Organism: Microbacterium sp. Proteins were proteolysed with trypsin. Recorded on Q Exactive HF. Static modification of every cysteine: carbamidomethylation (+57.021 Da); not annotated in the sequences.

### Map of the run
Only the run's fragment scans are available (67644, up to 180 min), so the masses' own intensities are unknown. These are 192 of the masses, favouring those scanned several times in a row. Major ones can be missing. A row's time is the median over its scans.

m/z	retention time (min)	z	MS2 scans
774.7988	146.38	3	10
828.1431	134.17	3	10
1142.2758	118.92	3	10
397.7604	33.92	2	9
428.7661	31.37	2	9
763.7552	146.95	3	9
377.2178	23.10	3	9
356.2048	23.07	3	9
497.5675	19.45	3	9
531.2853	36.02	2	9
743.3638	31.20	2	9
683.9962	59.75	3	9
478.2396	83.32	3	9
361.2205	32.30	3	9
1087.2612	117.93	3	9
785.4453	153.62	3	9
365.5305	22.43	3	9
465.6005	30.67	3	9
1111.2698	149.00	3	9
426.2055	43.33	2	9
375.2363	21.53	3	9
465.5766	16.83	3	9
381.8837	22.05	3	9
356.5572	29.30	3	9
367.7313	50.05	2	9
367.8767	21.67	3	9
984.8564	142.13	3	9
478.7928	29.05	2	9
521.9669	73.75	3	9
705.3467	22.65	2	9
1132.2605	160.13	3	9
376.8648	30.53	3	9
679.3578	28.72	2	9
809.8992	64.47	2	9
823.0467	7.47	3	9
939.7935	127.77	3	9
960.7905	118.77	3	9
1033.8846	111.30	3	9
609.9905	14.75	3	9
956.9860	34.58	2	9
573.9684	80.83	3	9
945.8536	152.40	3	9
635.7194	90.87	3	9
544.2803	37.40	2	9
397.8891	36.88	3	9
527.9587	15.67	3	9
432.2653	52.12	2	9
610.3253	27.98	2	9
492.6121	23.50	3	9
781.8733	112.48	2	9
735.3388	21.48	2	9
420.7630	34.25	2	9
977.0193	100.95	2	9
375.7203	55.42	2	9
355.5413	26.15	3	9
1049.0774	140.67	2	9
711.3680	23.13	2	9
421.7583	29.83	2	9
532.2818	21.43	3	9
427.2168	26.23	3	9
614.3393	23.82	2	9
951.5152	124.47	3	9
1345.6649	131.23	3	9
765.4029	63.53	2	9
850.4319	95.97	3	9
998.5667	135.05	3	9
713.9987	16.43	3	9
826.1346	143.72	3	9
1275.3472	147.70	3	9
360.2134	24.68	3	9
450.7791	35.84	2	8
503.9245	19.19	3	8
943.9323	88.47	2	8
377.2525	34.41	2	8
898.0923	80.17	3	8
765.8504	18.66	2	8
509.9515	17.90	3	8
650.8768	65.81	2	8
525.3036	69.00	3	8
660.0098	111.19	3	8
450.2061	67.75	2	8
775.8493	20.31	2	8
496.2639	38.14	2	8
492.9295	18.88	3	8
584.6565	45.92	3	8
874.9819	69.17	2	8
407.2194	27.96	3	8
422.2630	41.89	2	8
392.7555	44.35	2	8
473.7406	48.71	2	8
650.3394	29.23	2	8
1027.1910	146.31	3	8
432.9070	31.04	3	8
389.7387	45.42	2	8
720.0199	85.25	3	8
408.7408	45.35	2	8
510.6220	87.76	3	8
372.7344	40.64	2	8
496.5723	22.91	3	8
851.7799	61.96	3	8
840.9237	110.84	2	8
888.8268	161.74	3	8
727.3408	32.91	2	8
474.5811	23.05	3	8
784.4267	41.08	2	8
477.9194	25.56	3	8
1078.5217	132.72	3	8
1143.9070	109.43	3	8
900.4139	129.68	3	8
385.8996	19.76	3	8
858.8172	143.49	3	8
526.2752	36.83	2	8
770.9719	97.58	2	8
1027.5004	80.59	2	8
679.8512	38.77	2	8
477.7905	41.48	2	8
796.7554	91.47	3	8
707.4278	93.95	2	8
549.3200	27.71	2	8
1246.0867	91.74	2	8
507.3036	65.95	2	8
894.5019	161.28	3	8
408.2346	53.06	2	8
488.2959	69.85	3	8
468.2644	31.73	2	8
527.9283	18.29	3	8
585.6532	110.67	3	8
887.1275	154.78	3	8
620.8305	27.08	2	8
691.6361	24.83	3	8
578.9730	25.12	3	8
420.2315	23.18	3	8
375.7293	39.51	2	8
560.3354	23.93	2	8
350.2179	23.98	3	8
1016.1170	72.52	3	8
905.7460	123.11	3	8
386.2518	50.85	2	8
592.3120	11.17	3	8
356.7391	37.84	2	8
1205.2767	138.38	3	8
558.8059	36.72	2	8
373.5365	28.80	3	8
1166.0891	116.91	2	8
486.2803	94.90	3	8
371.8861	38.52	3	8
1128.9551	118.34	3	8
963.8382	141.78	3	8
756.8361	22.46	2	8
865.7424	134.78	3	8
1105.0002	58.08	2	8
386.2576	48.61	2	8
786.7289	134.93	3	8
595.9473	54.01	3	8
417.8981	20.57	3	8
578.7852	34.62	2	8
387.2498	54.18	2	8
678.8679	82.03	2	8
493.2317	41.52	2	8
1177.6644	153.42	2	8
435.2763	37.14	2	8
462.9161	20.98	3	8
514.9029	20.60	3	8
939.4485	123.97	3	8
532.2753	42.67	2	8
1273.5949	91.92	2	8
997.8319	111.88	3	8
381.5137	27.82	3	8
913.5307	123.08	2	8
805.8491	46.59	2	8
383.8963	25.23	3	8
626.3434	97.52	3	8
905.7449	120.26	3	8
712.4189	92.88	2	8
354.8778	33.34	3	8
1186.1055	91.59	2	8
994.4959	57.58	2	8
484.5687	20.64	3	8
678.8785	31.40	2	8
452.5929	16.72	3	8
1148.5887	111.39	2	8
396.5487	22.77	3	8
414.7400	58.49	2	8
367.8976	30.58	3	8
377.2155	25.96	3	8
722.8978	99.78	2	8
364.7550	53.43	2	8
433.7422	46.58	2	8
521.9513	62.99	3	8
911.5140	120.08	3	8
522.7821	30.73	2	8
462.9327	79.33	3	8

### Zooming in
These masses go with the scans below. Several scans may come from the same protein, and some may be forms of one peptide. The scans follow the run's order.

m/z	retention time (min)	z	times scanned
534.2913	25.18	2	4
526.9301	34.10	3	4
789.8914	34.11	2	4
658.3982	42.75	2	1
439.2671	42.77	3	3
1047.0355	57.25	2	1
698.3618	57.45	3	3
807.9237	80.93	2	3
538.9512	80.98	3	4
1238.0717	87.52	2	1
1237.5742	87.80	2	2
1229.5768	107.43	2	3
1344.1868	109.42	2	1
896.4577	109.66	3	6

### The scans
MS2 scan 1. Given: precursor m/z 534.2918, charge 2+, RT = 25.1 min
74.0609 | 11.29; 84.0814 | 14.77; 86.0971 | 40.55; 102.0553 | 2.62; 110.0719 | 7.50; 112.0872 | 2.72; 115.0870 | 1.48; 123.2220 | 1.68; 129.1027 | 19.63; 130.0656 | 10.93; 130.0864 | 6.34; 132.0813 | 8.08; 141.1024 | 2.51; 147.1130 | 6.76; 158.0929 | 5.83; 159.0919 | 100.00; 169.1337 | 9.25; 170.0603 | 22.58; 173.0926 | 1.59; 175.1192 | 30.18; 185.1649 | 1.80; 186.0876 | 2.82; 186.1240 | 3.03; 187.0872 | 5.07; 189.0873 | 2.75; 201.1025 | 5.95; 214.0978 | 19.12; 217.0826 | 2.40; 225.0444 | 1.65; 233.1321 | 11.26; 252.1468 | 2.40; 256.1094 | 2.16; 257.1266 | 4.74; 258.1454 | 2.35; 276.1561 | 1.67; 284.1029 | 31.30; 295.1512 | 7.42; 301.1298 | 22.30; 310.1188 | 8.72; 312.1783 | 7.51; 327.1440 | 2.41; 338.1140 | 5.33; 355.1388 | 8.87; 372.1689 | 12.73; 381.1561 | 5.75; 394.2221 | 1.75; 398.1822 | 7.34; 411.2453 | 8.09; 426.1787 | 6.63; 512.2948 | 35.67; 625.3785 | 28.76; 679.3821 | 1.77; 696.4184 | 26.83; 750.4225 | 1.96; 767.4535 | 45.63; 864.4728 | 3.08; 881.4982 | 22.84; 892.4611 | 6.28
Call: WNAAITVHR
Probability: 99%
Identified fragments: 74.0609 T immonium; 86.0971 L/I immonium; 110.0719 H immonium; 112.0872 R-NH3 immonium; 158.0929 y1-NH3; 159.0919 W immonium; 175.1192 y1; 186.0876 internal NA; 257.1266 internal NAA; 284.1029 b2-NH3; 295.1512 y2-NH3; 301.1298 b2; 312.1783 y2; 355.1388 b3-NH3; 372.1689 b3; 394.2221 y3-NH3; 411.2453 y3; 426.1787 b4-NH3; 512.2948 y4; 625.3785 y5; 696.4184 y6; 750.4225 y7-NH3; 767.4535 y7; 864.4728 y8-NH3; 881.4982 y8

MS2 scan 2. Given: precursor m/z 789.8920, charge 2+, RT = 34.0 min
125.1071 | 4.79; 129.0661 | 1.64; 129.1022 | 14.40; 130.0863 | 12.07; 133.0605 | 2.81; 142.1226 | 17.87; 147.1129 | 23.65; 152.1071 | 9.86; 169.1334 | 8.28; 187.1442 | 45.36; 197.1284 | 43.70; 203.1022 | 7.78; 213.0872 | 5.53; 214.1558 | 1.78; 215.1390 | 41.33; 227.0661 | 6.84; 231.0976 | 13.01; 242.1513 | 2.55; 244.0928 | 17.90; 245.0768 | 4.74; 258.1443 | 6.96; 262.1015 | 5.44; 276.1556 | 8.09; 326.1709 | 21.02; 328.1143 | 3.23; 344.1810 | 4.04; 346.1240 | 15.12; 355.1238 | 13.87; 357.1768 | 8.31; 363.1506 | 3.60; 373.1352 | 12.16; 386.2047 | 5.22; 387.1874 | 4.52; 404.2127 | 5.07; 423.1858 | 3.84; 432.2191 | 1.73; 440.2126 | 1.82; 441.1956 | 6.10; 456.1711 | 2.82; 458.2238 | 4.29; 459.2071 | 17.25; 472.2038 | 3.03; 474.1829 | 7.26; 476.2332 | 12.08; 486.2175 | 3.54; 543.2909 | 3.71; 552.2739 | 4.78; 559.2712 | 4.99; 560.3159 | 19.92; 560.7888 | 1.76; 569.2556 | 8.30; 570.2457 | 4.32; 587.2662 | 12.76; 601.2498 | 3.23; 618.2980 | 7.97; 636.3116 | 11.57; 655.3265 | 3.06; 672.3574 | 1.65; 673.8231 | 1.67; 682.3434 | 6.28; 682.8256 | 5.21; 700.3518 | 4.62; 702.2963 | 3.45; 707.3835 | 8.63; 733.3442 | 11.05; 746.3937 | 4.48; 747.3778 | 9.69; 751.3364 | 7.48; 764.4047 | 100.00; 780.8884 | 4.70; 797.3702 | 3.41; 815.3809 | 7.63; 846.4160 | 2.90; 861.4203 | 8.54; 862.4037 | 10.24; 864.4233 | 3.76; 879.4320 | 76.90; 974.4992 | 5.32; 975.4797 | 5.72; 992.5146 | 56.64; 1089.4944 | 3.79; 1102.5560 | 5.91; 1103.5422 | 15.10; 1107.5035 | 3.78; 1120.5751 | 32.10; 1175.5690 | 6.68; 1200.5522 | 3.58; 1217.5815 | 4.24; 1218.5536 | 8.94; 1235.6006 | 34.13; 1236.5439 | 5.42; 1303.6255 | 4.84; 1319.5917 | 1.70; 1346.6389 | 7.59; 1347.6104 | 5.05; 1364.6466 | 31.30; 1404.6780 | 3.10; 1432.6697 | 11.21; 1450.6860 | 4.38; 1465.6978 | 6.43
Call: LTEDQLDGFRQEK
Probability: 99%
Identified fragments: 129.1022 y1-H2O; 130.0863 y1-NH3; 147.1129 y1; 187.1442 a2; 197.1284 b2-H2O; 203.1022 internal TE-CO; 213.0872 internal TE-H2O; 214.1558 internal QL-CO; 215.1390 b2; 227.0661 internal ED-H2O; 231.0976 internal TE; 242.1513 internal QL; 244.0928 internal DQ; 245.0768 internal ED; 258.1443 y2-H2O; 276.1556 y2; 326.1709 b3-H2O; 328.1143 internal TED-H2O; 344.1810 b3; 346.1240 internal TED; 355.1238 internal EDQ-H2O; 357.1768 internal DQL; 373.1352 internal EDQ; 386.2047 y3-H2O; 387.1874 y3-NH3; 404.2127 y3; 441.1956 b4-H2O; 459.2071 b4; 472.2038 internal DQLD; 474.1829 internal TEDQ; 486.2175 internal EDQL; 543.2909 y4-NH3; 552.2739 y9-NH3^2; 559.2712 a5; 560.3159 y4; 560.7888 y9^2; 569.2556 b5-H2O; 570.2457 b5-NH3; 587.2662 b5; 618.2980 y10^2; 672.3574 a6; 673.8231 y11-H2O^2; 682.3434 b6-H2O; 682.8256 y11^2; 700.3518 b6; 707.3835 y5; 733.3442 y12^2; 746.3937 y6-H2O; 747.3778 y6-NH3; 764.4047 y6; 780.8884 precursor-H2O^2; 797.3702 b7-H2O; 815.3809 b7; 861.4203 y7-H2O; 862.4037 y7-NH3; 879.4320 y7; 974.4992 y8-H2O; 992.5146 y8; 1102.5560 y9-H2O; 1103.5422 y9-NH3; 1120.5751 y9; 1175.5690 b10; 1217.5815 y10-H2O; 1235.6006 y10; 1303.6255 b11; 1346.6389 y11-H2O; 1347.6104 y11-NH3; 1364.6466 y11; 1404.6780 a12; 1432.6697 b12; 1465.6978 y12

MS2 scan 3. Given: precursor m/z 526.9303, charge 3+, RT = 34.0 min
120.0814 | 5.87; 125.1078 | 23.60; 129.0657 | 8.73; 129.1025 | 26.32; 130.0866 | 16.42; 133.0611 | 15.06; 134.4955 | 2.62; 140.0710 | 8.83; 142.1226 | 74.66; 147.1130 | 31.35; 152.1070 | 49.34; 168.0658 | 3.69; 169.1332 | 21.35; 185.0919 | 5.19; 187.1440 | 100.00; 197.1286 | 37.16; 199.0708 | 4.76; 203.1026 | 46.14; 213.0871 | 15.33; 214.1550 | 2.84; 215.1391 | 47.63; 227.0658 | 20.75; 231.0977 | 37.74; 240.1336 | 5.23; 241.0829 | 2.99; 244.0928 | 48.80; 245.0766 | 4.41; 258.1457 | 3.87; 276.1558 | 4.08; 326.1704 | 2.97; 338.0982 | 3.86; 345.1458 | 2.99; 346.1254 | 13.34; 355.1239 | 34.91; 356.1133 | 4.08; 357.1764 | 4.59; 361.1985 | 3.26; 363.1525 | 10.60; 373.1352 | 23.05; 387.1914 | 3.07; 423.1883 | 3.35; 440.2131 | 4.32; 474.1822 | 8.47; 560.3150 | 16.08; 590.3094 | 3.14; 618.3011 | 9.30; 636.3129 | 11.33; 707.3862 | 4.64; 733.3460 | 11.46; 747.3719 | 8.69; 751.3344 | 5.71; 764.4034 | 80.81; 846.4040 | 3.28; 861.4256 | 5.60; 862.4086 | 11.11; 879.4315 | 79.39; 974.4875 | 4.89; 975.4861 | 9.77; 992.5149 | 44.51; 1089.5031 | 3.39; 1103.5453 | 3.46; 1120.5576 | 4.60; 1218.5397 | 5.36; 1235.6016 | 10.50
The same neutral mass as scan 2, at another charge and at about the same time. Shared peaks include scan 2's y4, y5, y6, y7, y8, y10, y10^2 and y12^2.
Call: LTEDQLDGFRQEK
Probability: 99%
Identified fragments: 120.0814 F immonium; 129.1025 y1-H2O; 130.0866 y1-NH3; 147.1130 y1; 187.1440 a2; 197.1286 b2-H2O; 203.1026 internal TE-CO; 213.0871 internal TE-H2O; 215.1391 b2; 227.0658 internal ED-H2O; 231.0977 internal TE; 244.0928 internal DQ; 245.0766 internal ED; 258.1457 y2-H2O; 276.1558 y2; 326.1704 b3-H2O; 346.1254 internal TED; 355.1239 internal EDQ-H2O; 357.1764 internal DQL; 361.1985 internal GFR; 373.1352 internal EDQ; 387.1914 y3-NH3; 474.1822 internal TEDQ; 560.3150 y4; 618.3011 y10^2; 707.3862 y5; 733.3460 y12^2; 747.3719 y6-NH3; 764.4034 y6; 861.4256 y7-H2O; 862.4086 y7-NH3; 879.4315 y7; 975.4861 y8-NH3; 992.5149 y8; 1103.5453 y9-NH3; 1235.6016 y10

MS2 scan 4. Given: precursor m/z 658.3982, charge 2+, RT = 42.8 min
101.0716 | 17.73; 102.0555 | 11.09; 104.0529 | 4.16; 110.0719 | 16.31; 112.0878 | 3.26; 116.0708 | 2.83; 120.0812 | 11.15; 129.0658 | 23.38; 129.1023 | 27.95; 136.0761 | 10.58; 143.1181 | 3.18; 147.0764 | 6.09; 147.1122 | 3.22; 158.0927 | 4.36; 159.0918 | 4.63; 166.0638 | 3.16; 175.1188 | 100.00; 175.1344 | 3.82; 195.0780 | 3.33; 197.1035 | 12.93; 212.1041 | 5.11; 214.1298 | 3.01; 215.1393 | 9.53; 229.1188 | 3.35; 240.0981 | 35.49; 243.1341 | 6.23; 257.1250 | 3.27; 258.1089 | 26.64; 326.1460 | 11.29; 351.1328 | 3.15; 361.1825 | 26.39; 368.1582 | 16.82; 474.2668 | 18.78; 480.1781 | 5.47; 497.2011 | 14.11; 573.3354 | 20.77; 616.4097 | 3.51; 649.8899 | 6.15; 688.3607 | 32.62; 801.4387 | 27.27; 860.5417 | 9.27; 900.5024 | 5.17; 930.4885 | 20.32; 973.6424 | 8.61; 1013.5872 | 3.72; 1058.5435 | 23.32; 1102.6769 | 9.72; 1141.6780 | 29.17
Call: GREIMLSLLKR
Probability: 99%
Identified fragments: 102.0555 E immonium; 104.0529 M immonium; 112.0878 R-NH3 immonium; 158.0927 y1-NH3; 175.1188 y1; 197.1035 b2-NH3; 214.1298 b2; 326.1460 b3-NH3; 616.4097 y5; 649.8899 precursor-NH3^2; 860.5417 y7; 900.5024 b8; 1013.5872 b9; 1102.6769 y9; 1141.6780 b10
Another precursor seems to contribute: EQQELDVIGER (2+), giving 258.1089 b2; 361.1825 y3; 474.2668 y4; 573.3354 y5; 688.3607 y6; 930.4885 y8; 1058.5435 y9

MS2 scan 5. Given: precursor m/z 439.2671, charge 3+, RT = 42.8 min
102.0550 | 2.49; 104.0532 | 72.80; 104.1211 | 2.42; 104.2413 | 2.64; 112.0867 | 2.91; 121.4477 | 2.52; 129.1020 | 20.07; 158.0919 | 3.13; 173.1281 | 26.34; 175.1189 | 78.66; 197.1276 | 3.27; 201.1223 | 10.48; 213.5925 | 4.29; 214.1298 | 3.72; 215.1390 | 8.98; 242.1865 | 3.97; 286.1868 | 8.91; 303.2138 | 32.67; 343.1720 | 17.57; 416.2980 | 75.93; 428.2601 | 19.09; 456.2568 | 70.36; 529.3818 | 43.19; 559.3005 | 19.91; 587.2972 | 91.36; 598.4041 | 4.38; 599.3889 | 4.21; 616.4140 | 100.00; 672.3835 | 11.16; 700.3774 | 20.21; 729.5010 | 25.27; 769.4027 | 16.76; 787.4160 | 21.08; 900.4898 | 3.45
The same neutral mass as scan 4, at another charge and at about the same time. Shared peaks include that scan's b2, b8, y1 and y5.
Call: GREIMLSLLKR
Probability: 99%
Identified fragments: 102.0550 E immonium; 104.0532 M immonium; 112.0867 R-NH3 immonium; 158.0919 y1-NH3; 173.1281 internal LS-CO; 175.1189 y1; 201.1223 internal LS; 214.1298 b2; 242.1865 internal LK; 286.1868 y2-NH3; 303.2138 y2; 343.1720 b3; 416.2980 y3; 428.2601 a4; 456.2568 b4; 529.3818 y4; 559.3005 a5; 587.2972 b5; 598.4041 y5-H2O; 599.3889 y5-NH3; 616.4140 y5; 672.3835 a6; 700.3774 b6; 729.5010 y6; 769.4027 b7-H2O; 787.4160 b7; 900.4898 b8

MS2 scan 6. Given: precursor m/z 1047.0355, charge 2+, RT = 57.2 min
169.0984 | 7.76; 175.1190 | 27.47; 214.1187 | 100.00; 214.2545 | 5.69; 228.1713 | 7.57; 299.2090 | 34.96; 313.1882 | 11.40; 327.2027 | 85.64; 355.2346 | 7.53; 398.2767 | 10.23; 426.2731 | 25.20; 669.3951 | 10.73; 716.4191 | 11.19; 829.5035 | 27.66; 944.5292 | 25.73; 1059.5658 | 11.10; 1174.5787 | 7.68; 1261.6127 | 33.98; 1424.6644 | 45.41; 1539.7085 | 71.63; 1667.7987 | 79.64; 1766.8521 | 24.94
Call: AAALVKDYSDDDIWNLKR
Probability: 99%
Identified fragments: 175.1190 y1; 214.1187 b3; 228.1713 internal VK; 299.2090 a4; 327.2027 b4; 355.2346 internal AALV; 398.2767 a5; 426.2731 b5; 669.3951 b7; 716.4191 y5; 829.5035 y6; 944.5292 y7; 1059.5658 y8; 1174.5787 y9; 1261.6127 y10; 1424.6644 y11; 1539.7085 y12; 1667.7987 y13; 1766.8521 y14

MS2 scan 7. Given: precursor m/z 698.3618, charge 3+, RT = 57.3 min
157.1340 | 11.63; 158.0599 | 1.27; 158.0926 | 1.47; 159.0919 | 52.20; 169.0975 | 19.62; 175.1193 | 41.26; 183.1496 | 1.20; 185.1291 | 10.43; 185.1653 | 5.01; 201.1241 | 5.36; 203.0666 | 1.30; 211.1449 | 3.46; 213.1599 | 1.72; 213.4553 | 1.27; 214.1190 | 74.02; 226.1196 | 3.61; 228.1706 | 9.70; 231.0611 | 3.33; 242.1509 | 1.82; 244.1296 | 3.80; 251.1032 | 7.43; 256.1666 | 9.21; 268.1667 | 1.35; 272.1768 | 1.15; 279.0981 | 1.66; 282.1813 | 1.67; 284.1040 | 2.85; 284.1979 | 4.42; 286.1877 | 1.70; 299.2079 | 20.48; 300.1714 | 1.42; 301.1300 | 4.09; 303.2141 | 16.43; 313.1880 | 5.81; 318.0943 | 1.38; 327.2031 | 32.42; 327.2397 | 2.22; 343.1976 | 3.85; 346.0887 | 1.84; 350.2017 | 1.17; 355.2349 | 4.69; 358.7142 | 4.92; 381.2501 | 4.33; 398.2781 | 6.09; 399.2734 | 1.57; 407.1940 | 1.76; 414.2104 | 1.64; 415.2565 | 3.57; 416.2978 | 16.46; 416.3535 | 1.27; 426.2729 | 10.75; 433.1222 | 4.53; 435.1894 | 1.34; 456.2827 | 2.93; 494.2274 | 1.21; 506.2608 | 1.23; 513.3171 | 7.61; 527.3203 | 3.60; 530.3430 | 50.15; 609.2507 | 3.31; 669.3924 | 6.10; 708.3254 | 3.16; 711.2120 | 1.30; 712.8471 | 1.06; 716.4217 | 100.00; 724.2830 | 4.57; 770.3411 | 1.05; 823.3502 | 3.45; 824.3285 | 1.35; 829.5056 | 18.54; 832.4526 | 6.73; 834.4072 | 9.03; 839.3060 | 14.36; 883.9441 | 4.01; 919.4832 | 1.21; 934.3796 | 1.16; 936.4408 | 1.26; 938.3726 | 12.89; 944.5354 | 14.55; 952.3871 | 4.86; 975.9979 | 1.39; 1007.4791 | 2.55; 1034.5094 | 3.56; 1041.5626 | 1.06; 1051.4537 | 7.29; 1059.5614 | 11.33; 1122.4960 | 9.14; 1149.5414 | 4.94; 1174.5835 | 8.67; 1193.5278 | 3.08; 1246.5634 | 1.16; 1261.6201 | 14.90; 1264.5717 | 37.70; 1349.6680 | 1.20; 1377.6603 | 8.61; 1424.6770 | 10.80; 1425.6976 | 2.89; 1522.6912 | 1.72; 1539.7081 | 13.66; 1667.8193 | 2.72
Same neutral mass as scan 6, at another charge and at about the same time. Shared peaks include that scan's y6, y7, y8, y9, y10, y11, y12 and y13.
Call: AAALVKDYSDDDIWNLKR
Probability: 99%
Identified fragments: 157.1340 internal AL-CO; 158.0926 y1-NH3; 159.0919 W immonium; 175.1193 y1; 185.1291 internal AL; 185.1653 internal LV-CO; 203.0666 internal SD; 213.1599 internal LV; 214.1190 b3; 228.1706 internal VK; 231.0611 internal DD; 244.1296 internal KD; 251.1032 internal YS; 256.1666 internal AAL; 272.1768 internal IW-CO; 279.0981 internal DY; 284.1979 internal ALV; 286.1877 y2-NH3; 299.2079 a4; 300.1714 internal IW; 301.1300 internal WN; 303.2141 y2; 318.0943 internal SDD; 327.2031 b4; 343.1976 internal VKD; 346.0887 internal DDD; 350.2017 y5-NH3^2; 355.2349 internal AALV; 358.7142 y5^2; 398.2781 a5; 399.2734 y3-NH3; 407.1940 internal KDY; 415.2565 y6^2; 416.2978 y3; 426.2729 b5; 433.1222 internal SDDD; 456.2827 internal LVKD; 494.2274 internal KDYS; 506.2608 internal VKDY; 513.3171 y4-NH3; 530.3430 y4; 669.3924 b7; 712.8471 y11^2; 716.4217 y5; 829.5056 y6; 832.4526 b8; 834.4072 y13^2; 883.9441 y14^2; 919.4832 b9; 944.5354 y7; 975.9979 y16^2; 1034.5094 b10; 1041.5626 y8-H2O; 1059.5614 y8; 1149.5414 b11; 1174.5835 y9; 1246.5634 b12-H2O; 1261.6201 y10; 1264.5717 b12; 1349.6680 a13; 1377.6603 b13; 1424.6770 y11; 1522.6912 y12-NH3; 1539.7081 y12; 1667.8193 y13

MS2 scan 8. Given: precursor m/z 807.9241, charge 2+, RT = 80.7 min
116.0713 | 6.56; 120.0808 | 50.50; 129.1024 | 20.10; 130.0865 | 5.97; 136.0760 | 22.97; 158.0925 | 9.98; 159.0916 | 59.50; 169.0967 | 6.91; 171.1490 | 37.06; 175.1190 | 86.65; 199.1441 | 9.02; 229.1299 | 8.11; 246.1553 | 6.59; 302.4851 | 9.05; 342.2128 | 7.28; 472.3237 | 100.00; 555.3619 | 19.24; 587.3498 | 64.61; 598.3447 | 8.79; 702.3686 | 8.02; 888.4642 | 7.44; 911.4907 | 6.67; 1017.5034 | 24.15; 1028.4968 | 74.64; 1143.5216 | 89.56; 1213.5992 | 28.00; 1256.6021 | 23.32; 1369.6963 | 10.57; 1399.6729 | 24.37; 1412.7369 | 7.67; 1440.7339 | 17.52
Call: VVWGREWDDLLAR
Probability: 99%
Identified fragments: 158.0925 y1-NH3; 159.0916 W immonium; 171.1490 a2; 175.1190 y1; 199.1441 b2; 229.1299 y2-NH3; 246.1553 y2; 342.2128 y3-NH3; 472.3237 y4; 587.3498 y5; 598.3447 b5; 702.3686 y6; 888.4642 y7; 1017.5034 y8; 1028.4968 b8; 1143.5216 b9; 1213.5992 y10-NH3; 1256.6021 b10; 1369.6963 b11; 1399.6729 y11-NH3; 1412.7369 a12; 1440.7339 b12

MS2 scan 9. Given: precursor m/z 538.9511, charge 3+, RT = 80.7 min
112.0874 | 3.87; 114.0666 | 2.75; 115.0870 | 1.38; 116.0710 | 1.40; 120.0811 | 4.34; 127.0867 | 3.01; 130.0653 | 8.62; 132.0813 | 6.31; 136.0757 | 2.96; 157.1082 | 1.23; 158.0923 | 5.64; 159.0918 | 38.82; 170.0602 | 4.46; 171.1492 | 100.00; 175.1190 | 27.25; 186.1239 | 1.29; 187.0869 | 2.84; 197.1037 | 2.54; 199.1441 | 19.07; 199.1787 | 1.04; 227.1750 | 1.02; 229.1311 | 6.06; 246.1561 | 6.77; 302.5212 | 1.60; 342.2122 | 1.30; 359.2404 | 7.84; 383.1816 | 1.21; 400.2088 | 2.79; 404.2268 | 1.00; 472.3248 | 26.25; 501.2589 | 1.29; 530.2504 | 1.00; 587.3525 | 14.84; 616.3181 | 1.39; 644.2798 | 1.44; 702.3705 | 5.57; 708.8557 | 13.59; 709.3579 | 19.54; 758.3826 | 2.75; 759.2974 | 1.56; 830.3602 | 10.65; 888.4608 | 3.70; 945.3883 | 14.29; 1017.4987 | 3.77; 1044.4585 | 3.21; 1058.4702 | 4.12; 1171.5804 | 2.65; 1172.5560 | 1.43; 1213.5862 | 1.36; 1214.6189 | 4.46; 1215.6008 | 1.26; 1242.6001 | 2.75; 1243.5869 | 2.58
Same neutral mass as scan 8, at another charge and at about the same time. Recurring here: that scan's b2, y1, y2, y4, y5, y7 and y8.
Call: VVWGREWDDLLAR
Probability: 99%
Identified fragments: 112.0874 R-NH3 immonium; 157.1082 y1-H2O; 158.0923 y1-NH3; 159.0918 W immonium; 171.1492 a2; 175.1190 y1; 199.1441 b2; 199.1787 internal LL-CO; 227.1750 internal LL; 229.1311 y2-NH3; 246.1561 y2; 342.2122 y3-NH3; 359.2404 y3; 400.2088 internal WGR; 472.3248 y4; 587.3525 y5; 708.8557 y11^2; 709.3579 y11^2 isotope; 758.3826 y12^2; 888.4608 y7; 1017.4987 y8; 1213.5862 y10-NH3

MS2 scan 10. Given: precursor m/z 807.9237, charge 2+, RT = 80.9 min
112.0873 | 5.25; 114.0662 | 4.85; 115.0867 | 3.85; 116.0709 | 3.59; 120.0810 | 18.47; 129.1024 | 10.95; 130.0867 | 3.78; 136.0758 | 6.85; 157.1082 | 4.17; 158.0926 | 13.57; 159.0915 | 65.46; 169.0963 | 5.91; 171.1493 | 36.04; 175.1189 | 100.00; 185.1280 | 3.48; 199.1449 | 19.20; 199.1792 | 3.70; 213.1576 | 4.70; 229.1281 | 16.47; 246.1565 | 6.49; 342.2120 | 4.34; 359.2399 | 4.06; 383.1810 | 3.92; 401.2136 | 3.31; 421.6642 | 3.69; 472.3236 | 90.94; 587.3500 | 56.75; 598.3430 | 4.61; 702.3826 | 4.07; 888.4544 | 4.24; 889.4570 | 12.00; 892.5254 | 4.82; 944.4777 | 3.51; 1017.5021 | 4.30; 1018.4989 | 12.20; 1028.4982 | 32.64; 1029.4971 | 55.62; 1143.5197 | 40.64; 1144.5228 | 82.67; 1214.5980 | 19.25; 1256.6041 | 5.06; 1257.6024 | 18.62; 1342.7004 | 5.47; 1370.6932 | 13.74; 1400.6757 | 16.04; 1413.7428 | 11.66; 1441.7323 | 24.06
Same precursor as scan 8 and at about the same time. Recurring here: scan 8's b10, y1, y2, y4, y5, y6, y7 and y8.
Call: VVWGREWDDLLAR
Probability: 99%
Identified fragments: 112.0873 R-NH3 immonium; 157.1082 y1-H2O; 158.0926 y1-NH3; 159.0915 W immonium; 171.1493 a2; 175.1189 y1; 185.1280 internal LA; 199.1449 b2; 229.1281 y2-NH3; 246.1565 y2; 342.2120 y3-NH3; 359.2399 y3; 472.3236 y4; 587.3500 y5; 598.3430 b5; 702.3826 y6; 888.4544 y7; 1017.5021 y8; 1028.4982 b8; 1143.5197 b9; 1256.6041 b10

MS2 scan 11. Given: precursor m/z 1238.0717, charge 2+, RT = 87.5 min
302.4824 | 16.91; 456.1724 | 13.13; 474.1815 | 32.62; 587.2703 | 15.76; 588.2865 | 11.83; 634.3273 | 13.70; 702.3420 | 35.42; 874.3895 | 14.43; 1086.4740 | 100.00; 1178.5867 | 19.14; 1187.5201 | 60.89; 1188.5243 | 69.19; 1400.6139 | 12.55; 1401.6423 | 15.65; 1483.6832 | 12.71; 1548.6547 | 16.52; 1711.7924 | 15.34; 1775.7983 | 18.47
Call: DTEGALLNLM[Oxidation]N[Deamidated]VTPDGDYQTYK
Probability: 50%
Competing matches: DTEGALLN[Deamidated]LM[Oxidation]NVTPDGDYQTYK - 20%; DTEGALLNLM[Oxidation]NVTPDGDYQTYK as its M+1 isotope - 10%; something else - 20%
Identified fragments (top candidate): 456.1724 b5-H2O; 474.1815 b5; 587.2703 b6; 702.3420 y5; 874.3895 y7; 1086.4740 y9; 1187.5201 y10; 1188.5243 y10 isotope; 1401.6423 y12; 1548.6547 y13; 1711.7924 y15-CH4SO; 1775.7983 y15

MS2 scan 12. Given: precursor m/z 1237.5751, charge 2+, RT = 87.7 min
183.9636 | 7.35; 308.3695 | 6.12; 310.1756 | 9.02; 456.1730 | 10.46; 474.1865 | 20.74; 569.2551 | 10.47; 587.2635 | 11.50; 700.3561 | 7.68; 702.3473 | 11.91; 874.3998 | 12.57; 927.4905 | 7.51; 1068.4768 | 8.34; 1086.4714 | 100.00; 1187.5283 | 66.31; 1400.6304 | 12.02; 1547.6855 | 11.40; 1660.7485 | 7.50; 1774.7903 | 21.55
Call: DTEGALLNLM[Oxidation]NVTPDGDYQTYK
Probability: 99%
Identified fragments: 310.1756 y2; 456.1730 b5-H2O; 474.1865 b5; 569.2551 b6-H2O; 587.2635 b6; 700.3561 b7; 702.3473 y5; 874.3998 y7; 927.4905 b9; 1068.4768 y9-H2O; 1086.4714 y9; 1187.5283 y10; 1400.6304 y12; 1547.6855 y13; 1660.7485 y14; 1774.7903 y15

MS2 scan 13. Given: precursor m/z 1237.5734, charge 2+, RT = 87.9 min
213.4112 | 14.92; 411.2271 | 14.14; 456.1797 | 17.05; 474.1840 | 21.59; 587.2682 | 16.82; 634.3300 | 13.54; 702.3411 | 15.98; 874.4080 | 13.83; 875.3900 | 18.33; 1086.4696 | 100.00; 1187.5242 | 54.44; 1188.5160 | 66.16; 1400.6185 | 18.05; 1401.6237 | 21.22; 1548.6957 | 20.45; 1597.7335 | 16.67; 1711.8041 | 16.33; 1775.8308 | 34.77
The same precursor as scan 12 and at about the same time. Recurring here: that scan's b5, b6, y5, y7, y9, y10 and y12.
Call: DTEGALLNLM[Oxidation]NVTPDGDYQTYK
Probability: 90%
Identified fragments: 411.2271 y3; 456.1797 b5-H2O; 474.1840 b5; 587.2682 b6; 702.3411 y5; 874.4080 y7; 1086.4696 y9; 1187.5242 y10; 1400.6185 y12; 1401.6237 y12 isotope

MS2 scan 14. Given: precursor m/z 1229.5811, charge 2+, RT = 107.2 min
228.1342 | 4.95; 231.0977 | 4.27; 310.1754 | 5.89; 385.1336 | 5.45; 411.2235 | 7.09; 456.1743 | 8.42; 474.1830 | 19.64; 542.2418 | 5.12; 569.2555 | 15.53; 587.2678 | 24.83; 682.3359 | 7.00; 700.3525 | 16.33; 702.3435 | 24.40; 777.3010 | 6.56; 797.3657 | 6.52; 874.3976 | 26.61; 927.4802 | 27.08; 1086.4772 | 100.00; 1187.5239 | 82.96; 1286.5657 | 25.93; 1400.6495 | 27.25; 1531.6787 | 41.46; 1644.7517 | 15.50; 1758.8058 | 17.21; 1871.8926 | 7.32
Compared with scan 13, the neutral mass is about 15.98 Da lighter. Shared peaks include scan 13's b5, b6, y3, y5, y7, y9, y10 and y12.
Call: DTEGALLNLMNVTPDGDYQTYK
Probability: 99%
Identified fragments: 228.1342 internal LN; 231.0977 internal TE; 310.1754 y2; 385.1336 b4-H2O; 411.2235 y3; 456.1743 b5-H2O; 474.1830 b5; 569.2555 b6-H2O; 587.2678 b6; 682.3359 b7-H2O; 700.3525 b7; 702.3435 y5; 797.3657 b8-NH3; 874.3976 y7; 927.4802 b9; 1086.4772 y9; 1187.5239 y10; 1400.6495 y12; 1531.6787 y13; 1644.7517 y14; 1758.8058 y15; 1871.8926 y16

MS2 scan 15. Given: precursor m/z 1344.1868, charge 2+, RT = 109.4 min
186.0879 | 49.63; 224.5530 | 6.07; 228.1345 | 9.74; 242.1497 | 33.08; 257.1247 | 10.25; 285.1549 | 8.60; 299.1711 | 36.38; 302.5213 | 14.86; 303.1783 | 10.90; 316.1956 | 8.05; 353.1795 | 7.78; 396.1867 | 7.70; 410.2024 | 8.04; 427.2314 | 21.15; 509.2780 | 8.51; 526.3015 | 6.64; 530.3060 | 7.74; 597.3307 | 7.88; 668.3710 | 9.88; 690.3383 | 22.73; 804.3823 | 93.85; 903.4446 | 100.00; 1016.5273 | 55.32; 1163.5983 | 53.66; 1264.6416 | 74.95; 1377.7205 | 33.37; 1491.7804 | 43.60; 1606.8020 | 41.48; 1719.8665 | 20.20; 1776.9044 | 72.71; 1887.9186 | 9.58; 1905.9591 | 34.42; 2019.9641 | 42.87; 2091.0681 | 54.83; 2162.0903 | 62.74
Call: GQLQVAANEGLDNLTFIVNCNLQR
Probability: 99%
Identified fragments: 186.0879 b2; 228.1345 internal QV; 242.1497 internal QL; 257.1247 internal AAN; 299.1711 b3; 303.1783 y2; 410.2024 b4-NH3; 427.2314 b4; 509.2780 b5-NH3; 526.3015 b5; 530.3060 y4; 597.3307 b6; 668.3710 b7; 690.3383 y5; 804.3823 y6; 903.4446 y7; 1016.5273 y8; 1163.5983 y9; 1264.6416 y10; 1377.7205 y11; 1491.7804 y12; 1606.8020 y13; 1719.8665 y14; 1776.9044 y15; 1887.9186 y16-H2O; 1905.9591 y16; 2019.9641 y17; 2091.0681 y18; 2162.0903 y19

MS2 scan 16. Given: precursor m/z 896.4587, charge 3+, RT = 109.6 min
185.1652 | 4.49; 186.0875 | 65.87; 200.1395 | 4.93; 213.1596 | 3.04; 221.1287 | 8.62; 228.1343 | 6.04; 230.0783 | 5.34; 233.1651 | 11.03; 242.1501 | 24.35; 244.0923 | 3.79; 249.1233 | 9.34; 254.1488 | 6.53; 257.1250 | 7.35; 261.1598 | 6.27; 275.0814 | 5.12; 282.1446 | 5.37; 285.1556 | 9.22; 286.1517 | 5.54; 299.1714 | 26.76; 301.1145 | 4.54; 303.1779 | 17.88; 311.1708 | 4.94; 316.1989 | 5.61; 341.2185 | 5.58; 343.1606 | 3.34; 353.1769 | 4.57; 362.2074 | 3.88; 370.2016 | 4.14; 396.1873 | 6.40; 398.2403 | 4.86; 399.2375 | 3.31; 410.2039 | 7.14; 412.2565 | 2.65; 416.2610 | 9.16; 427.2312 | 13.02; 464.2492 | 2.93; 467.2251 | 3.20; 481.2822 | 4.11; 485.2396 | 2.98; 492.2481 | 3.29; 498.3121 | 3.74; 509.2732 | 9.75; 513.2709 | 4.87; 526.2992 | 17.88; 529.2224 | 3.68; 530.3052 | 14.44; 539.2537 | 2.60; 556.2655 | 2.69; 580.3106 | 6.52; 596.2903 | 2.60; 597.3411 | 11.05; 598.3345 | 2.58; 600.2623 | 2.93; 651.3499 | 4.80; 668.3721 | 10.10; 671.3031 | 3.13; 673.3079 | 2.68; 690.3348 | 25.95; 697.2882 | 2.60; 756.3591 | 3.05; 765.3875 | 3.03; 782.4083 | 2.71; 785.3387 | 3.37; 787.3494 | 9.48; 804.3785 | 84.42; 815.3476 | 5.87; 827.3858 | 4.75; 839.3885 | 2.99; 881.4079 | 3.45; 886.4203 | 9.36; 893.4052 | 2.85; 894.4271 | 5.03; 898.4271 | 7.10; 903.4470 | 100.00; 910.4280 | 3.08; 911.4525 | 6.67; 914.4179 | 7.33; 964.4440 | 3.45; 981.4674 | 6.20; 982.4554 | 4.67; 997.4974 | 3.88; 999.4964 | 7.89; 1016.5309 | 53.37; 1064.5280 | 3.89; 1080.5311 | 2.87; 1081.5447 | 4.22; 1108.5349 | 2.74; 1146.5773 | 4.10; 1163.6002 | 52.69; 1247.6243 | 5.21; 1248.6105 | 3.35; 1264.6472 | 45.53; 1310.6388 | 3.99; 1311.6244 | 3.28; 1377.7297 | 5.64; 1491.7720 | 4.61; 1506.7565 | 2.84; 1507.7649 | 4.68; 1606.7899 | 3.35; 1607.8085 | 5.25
Same neutral mass as scan 15, in a different charge state and at about the same time. The peaks in common include scan 15's y6, y7, y8, y9, y10, y11, y12 and y13.
Call: GQLQVAANEGLDNLTFIVNCNLQR
Probability: 99%
Identified fragments: 185.1652 internal IV-CO; 186.0875 b2; 200.1395 internal QV-CO; 213.1596 internal IV; 221.1287 internal TF-CO; 228.1343 internal QV; 230.0783 internal DN; 233.1651 internal FI-CO; 242.1501 internal QL; 244.0923 internal NE; 249.1233 internal TF; 257.1250 internal AAN; 261.1598 internal FI; 275.0814 internal NC; 282.1446 b3-NH3; 286.1517 y2-NH3; 299.1714 b3; 301.1145 internal NEG; 303.1779 y2; 341.2185 internal LQV; 343.1606 internal LDN; 362.2074 internal LTF; 399.2375 y3-NH3; 410.2039 b4-NH3; 412.2565 internal LQVA; 416.2610 y3; 427.2312 b4; 509.2732 b5-NH3; 526.2992 b5; 530.3052 y4; 580.3106 b6-NH3; 597.3411 b6; 651.3499 b7-NH3; 668.3721 b7; 673.3079 y5-NH3; 690.3348 y5; 765.3875 b8-NH3; 782.4083 b8; 787.3494 y6-NH3; 804.3785 y6; 886.4203 y7-NH3; 894.4271 b9-NH3; 903.4470 y7; 911.4525 b9; 999.4964 y8-NH3; 1016.5309 y8; 1064.5280 b11-NH3; 1146.5773 y9-NH3; 1163.6002 y9; 1247.6243 y10-NH3; 1264.6472 y10; 1310.6388 b13; 1377.7297 y11; 1491.7720 y12; 1506.7565 b15-H2O; 1507.7649 b15-H2O isotope; 1606.7899 y13

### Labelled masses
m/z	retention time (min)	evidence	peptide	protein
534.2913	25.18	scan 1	WNAAITVHR	aceE
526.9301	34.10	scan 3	LTEDQLDGFRQEK	aceE
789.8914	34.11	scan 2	LTEDQLDGFRQEK	aceE
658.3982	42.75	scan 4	GREIMLSLLKR	aceE
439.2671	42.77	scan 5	GREIMLSLLKR	aceE
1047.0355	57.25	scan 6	AAALVKDYSDDDIWNLKR	aceE
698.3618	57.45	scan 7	AAALVKDYSDDDIWNLKR	aceE
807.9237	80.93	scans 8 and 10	VVWGREWDDLLAR	aceE
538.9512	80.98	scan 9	VVWGREWDDLLAR	aceE
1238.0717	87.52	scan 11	DTEGALLNLM[Oxidation]N[Deamidated]VTPDGDYQTYK (modification uncertain)	aceE
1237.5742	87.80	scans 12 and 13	DTEGALLNLM[Oxidation]NVTPDGDYQTYK	aceE
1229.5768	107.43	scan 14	DTEGALLNLMNVTPDGDYQTYK	aceE
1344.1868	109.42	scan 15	GQLQVAANEGLDNLTFIVNCNLQR	a variant or close relative of aceE
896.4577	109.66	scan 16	GQLQVAANEGLDNLTFIVNCNLQR	a variant or close relative of aceE

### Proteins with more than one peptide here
- Scans 1, 2, 3, 4, 5, 6, 7, 8, 9, 10, 11, 12, 13, 14, 15 and 16: 7 peptides of Pyruvate dehydrogenase (Acetyl-transferring), homodimeric type (aceE, A0ACD4BAR4, Microbacterium maritypicum) or of its close relatives.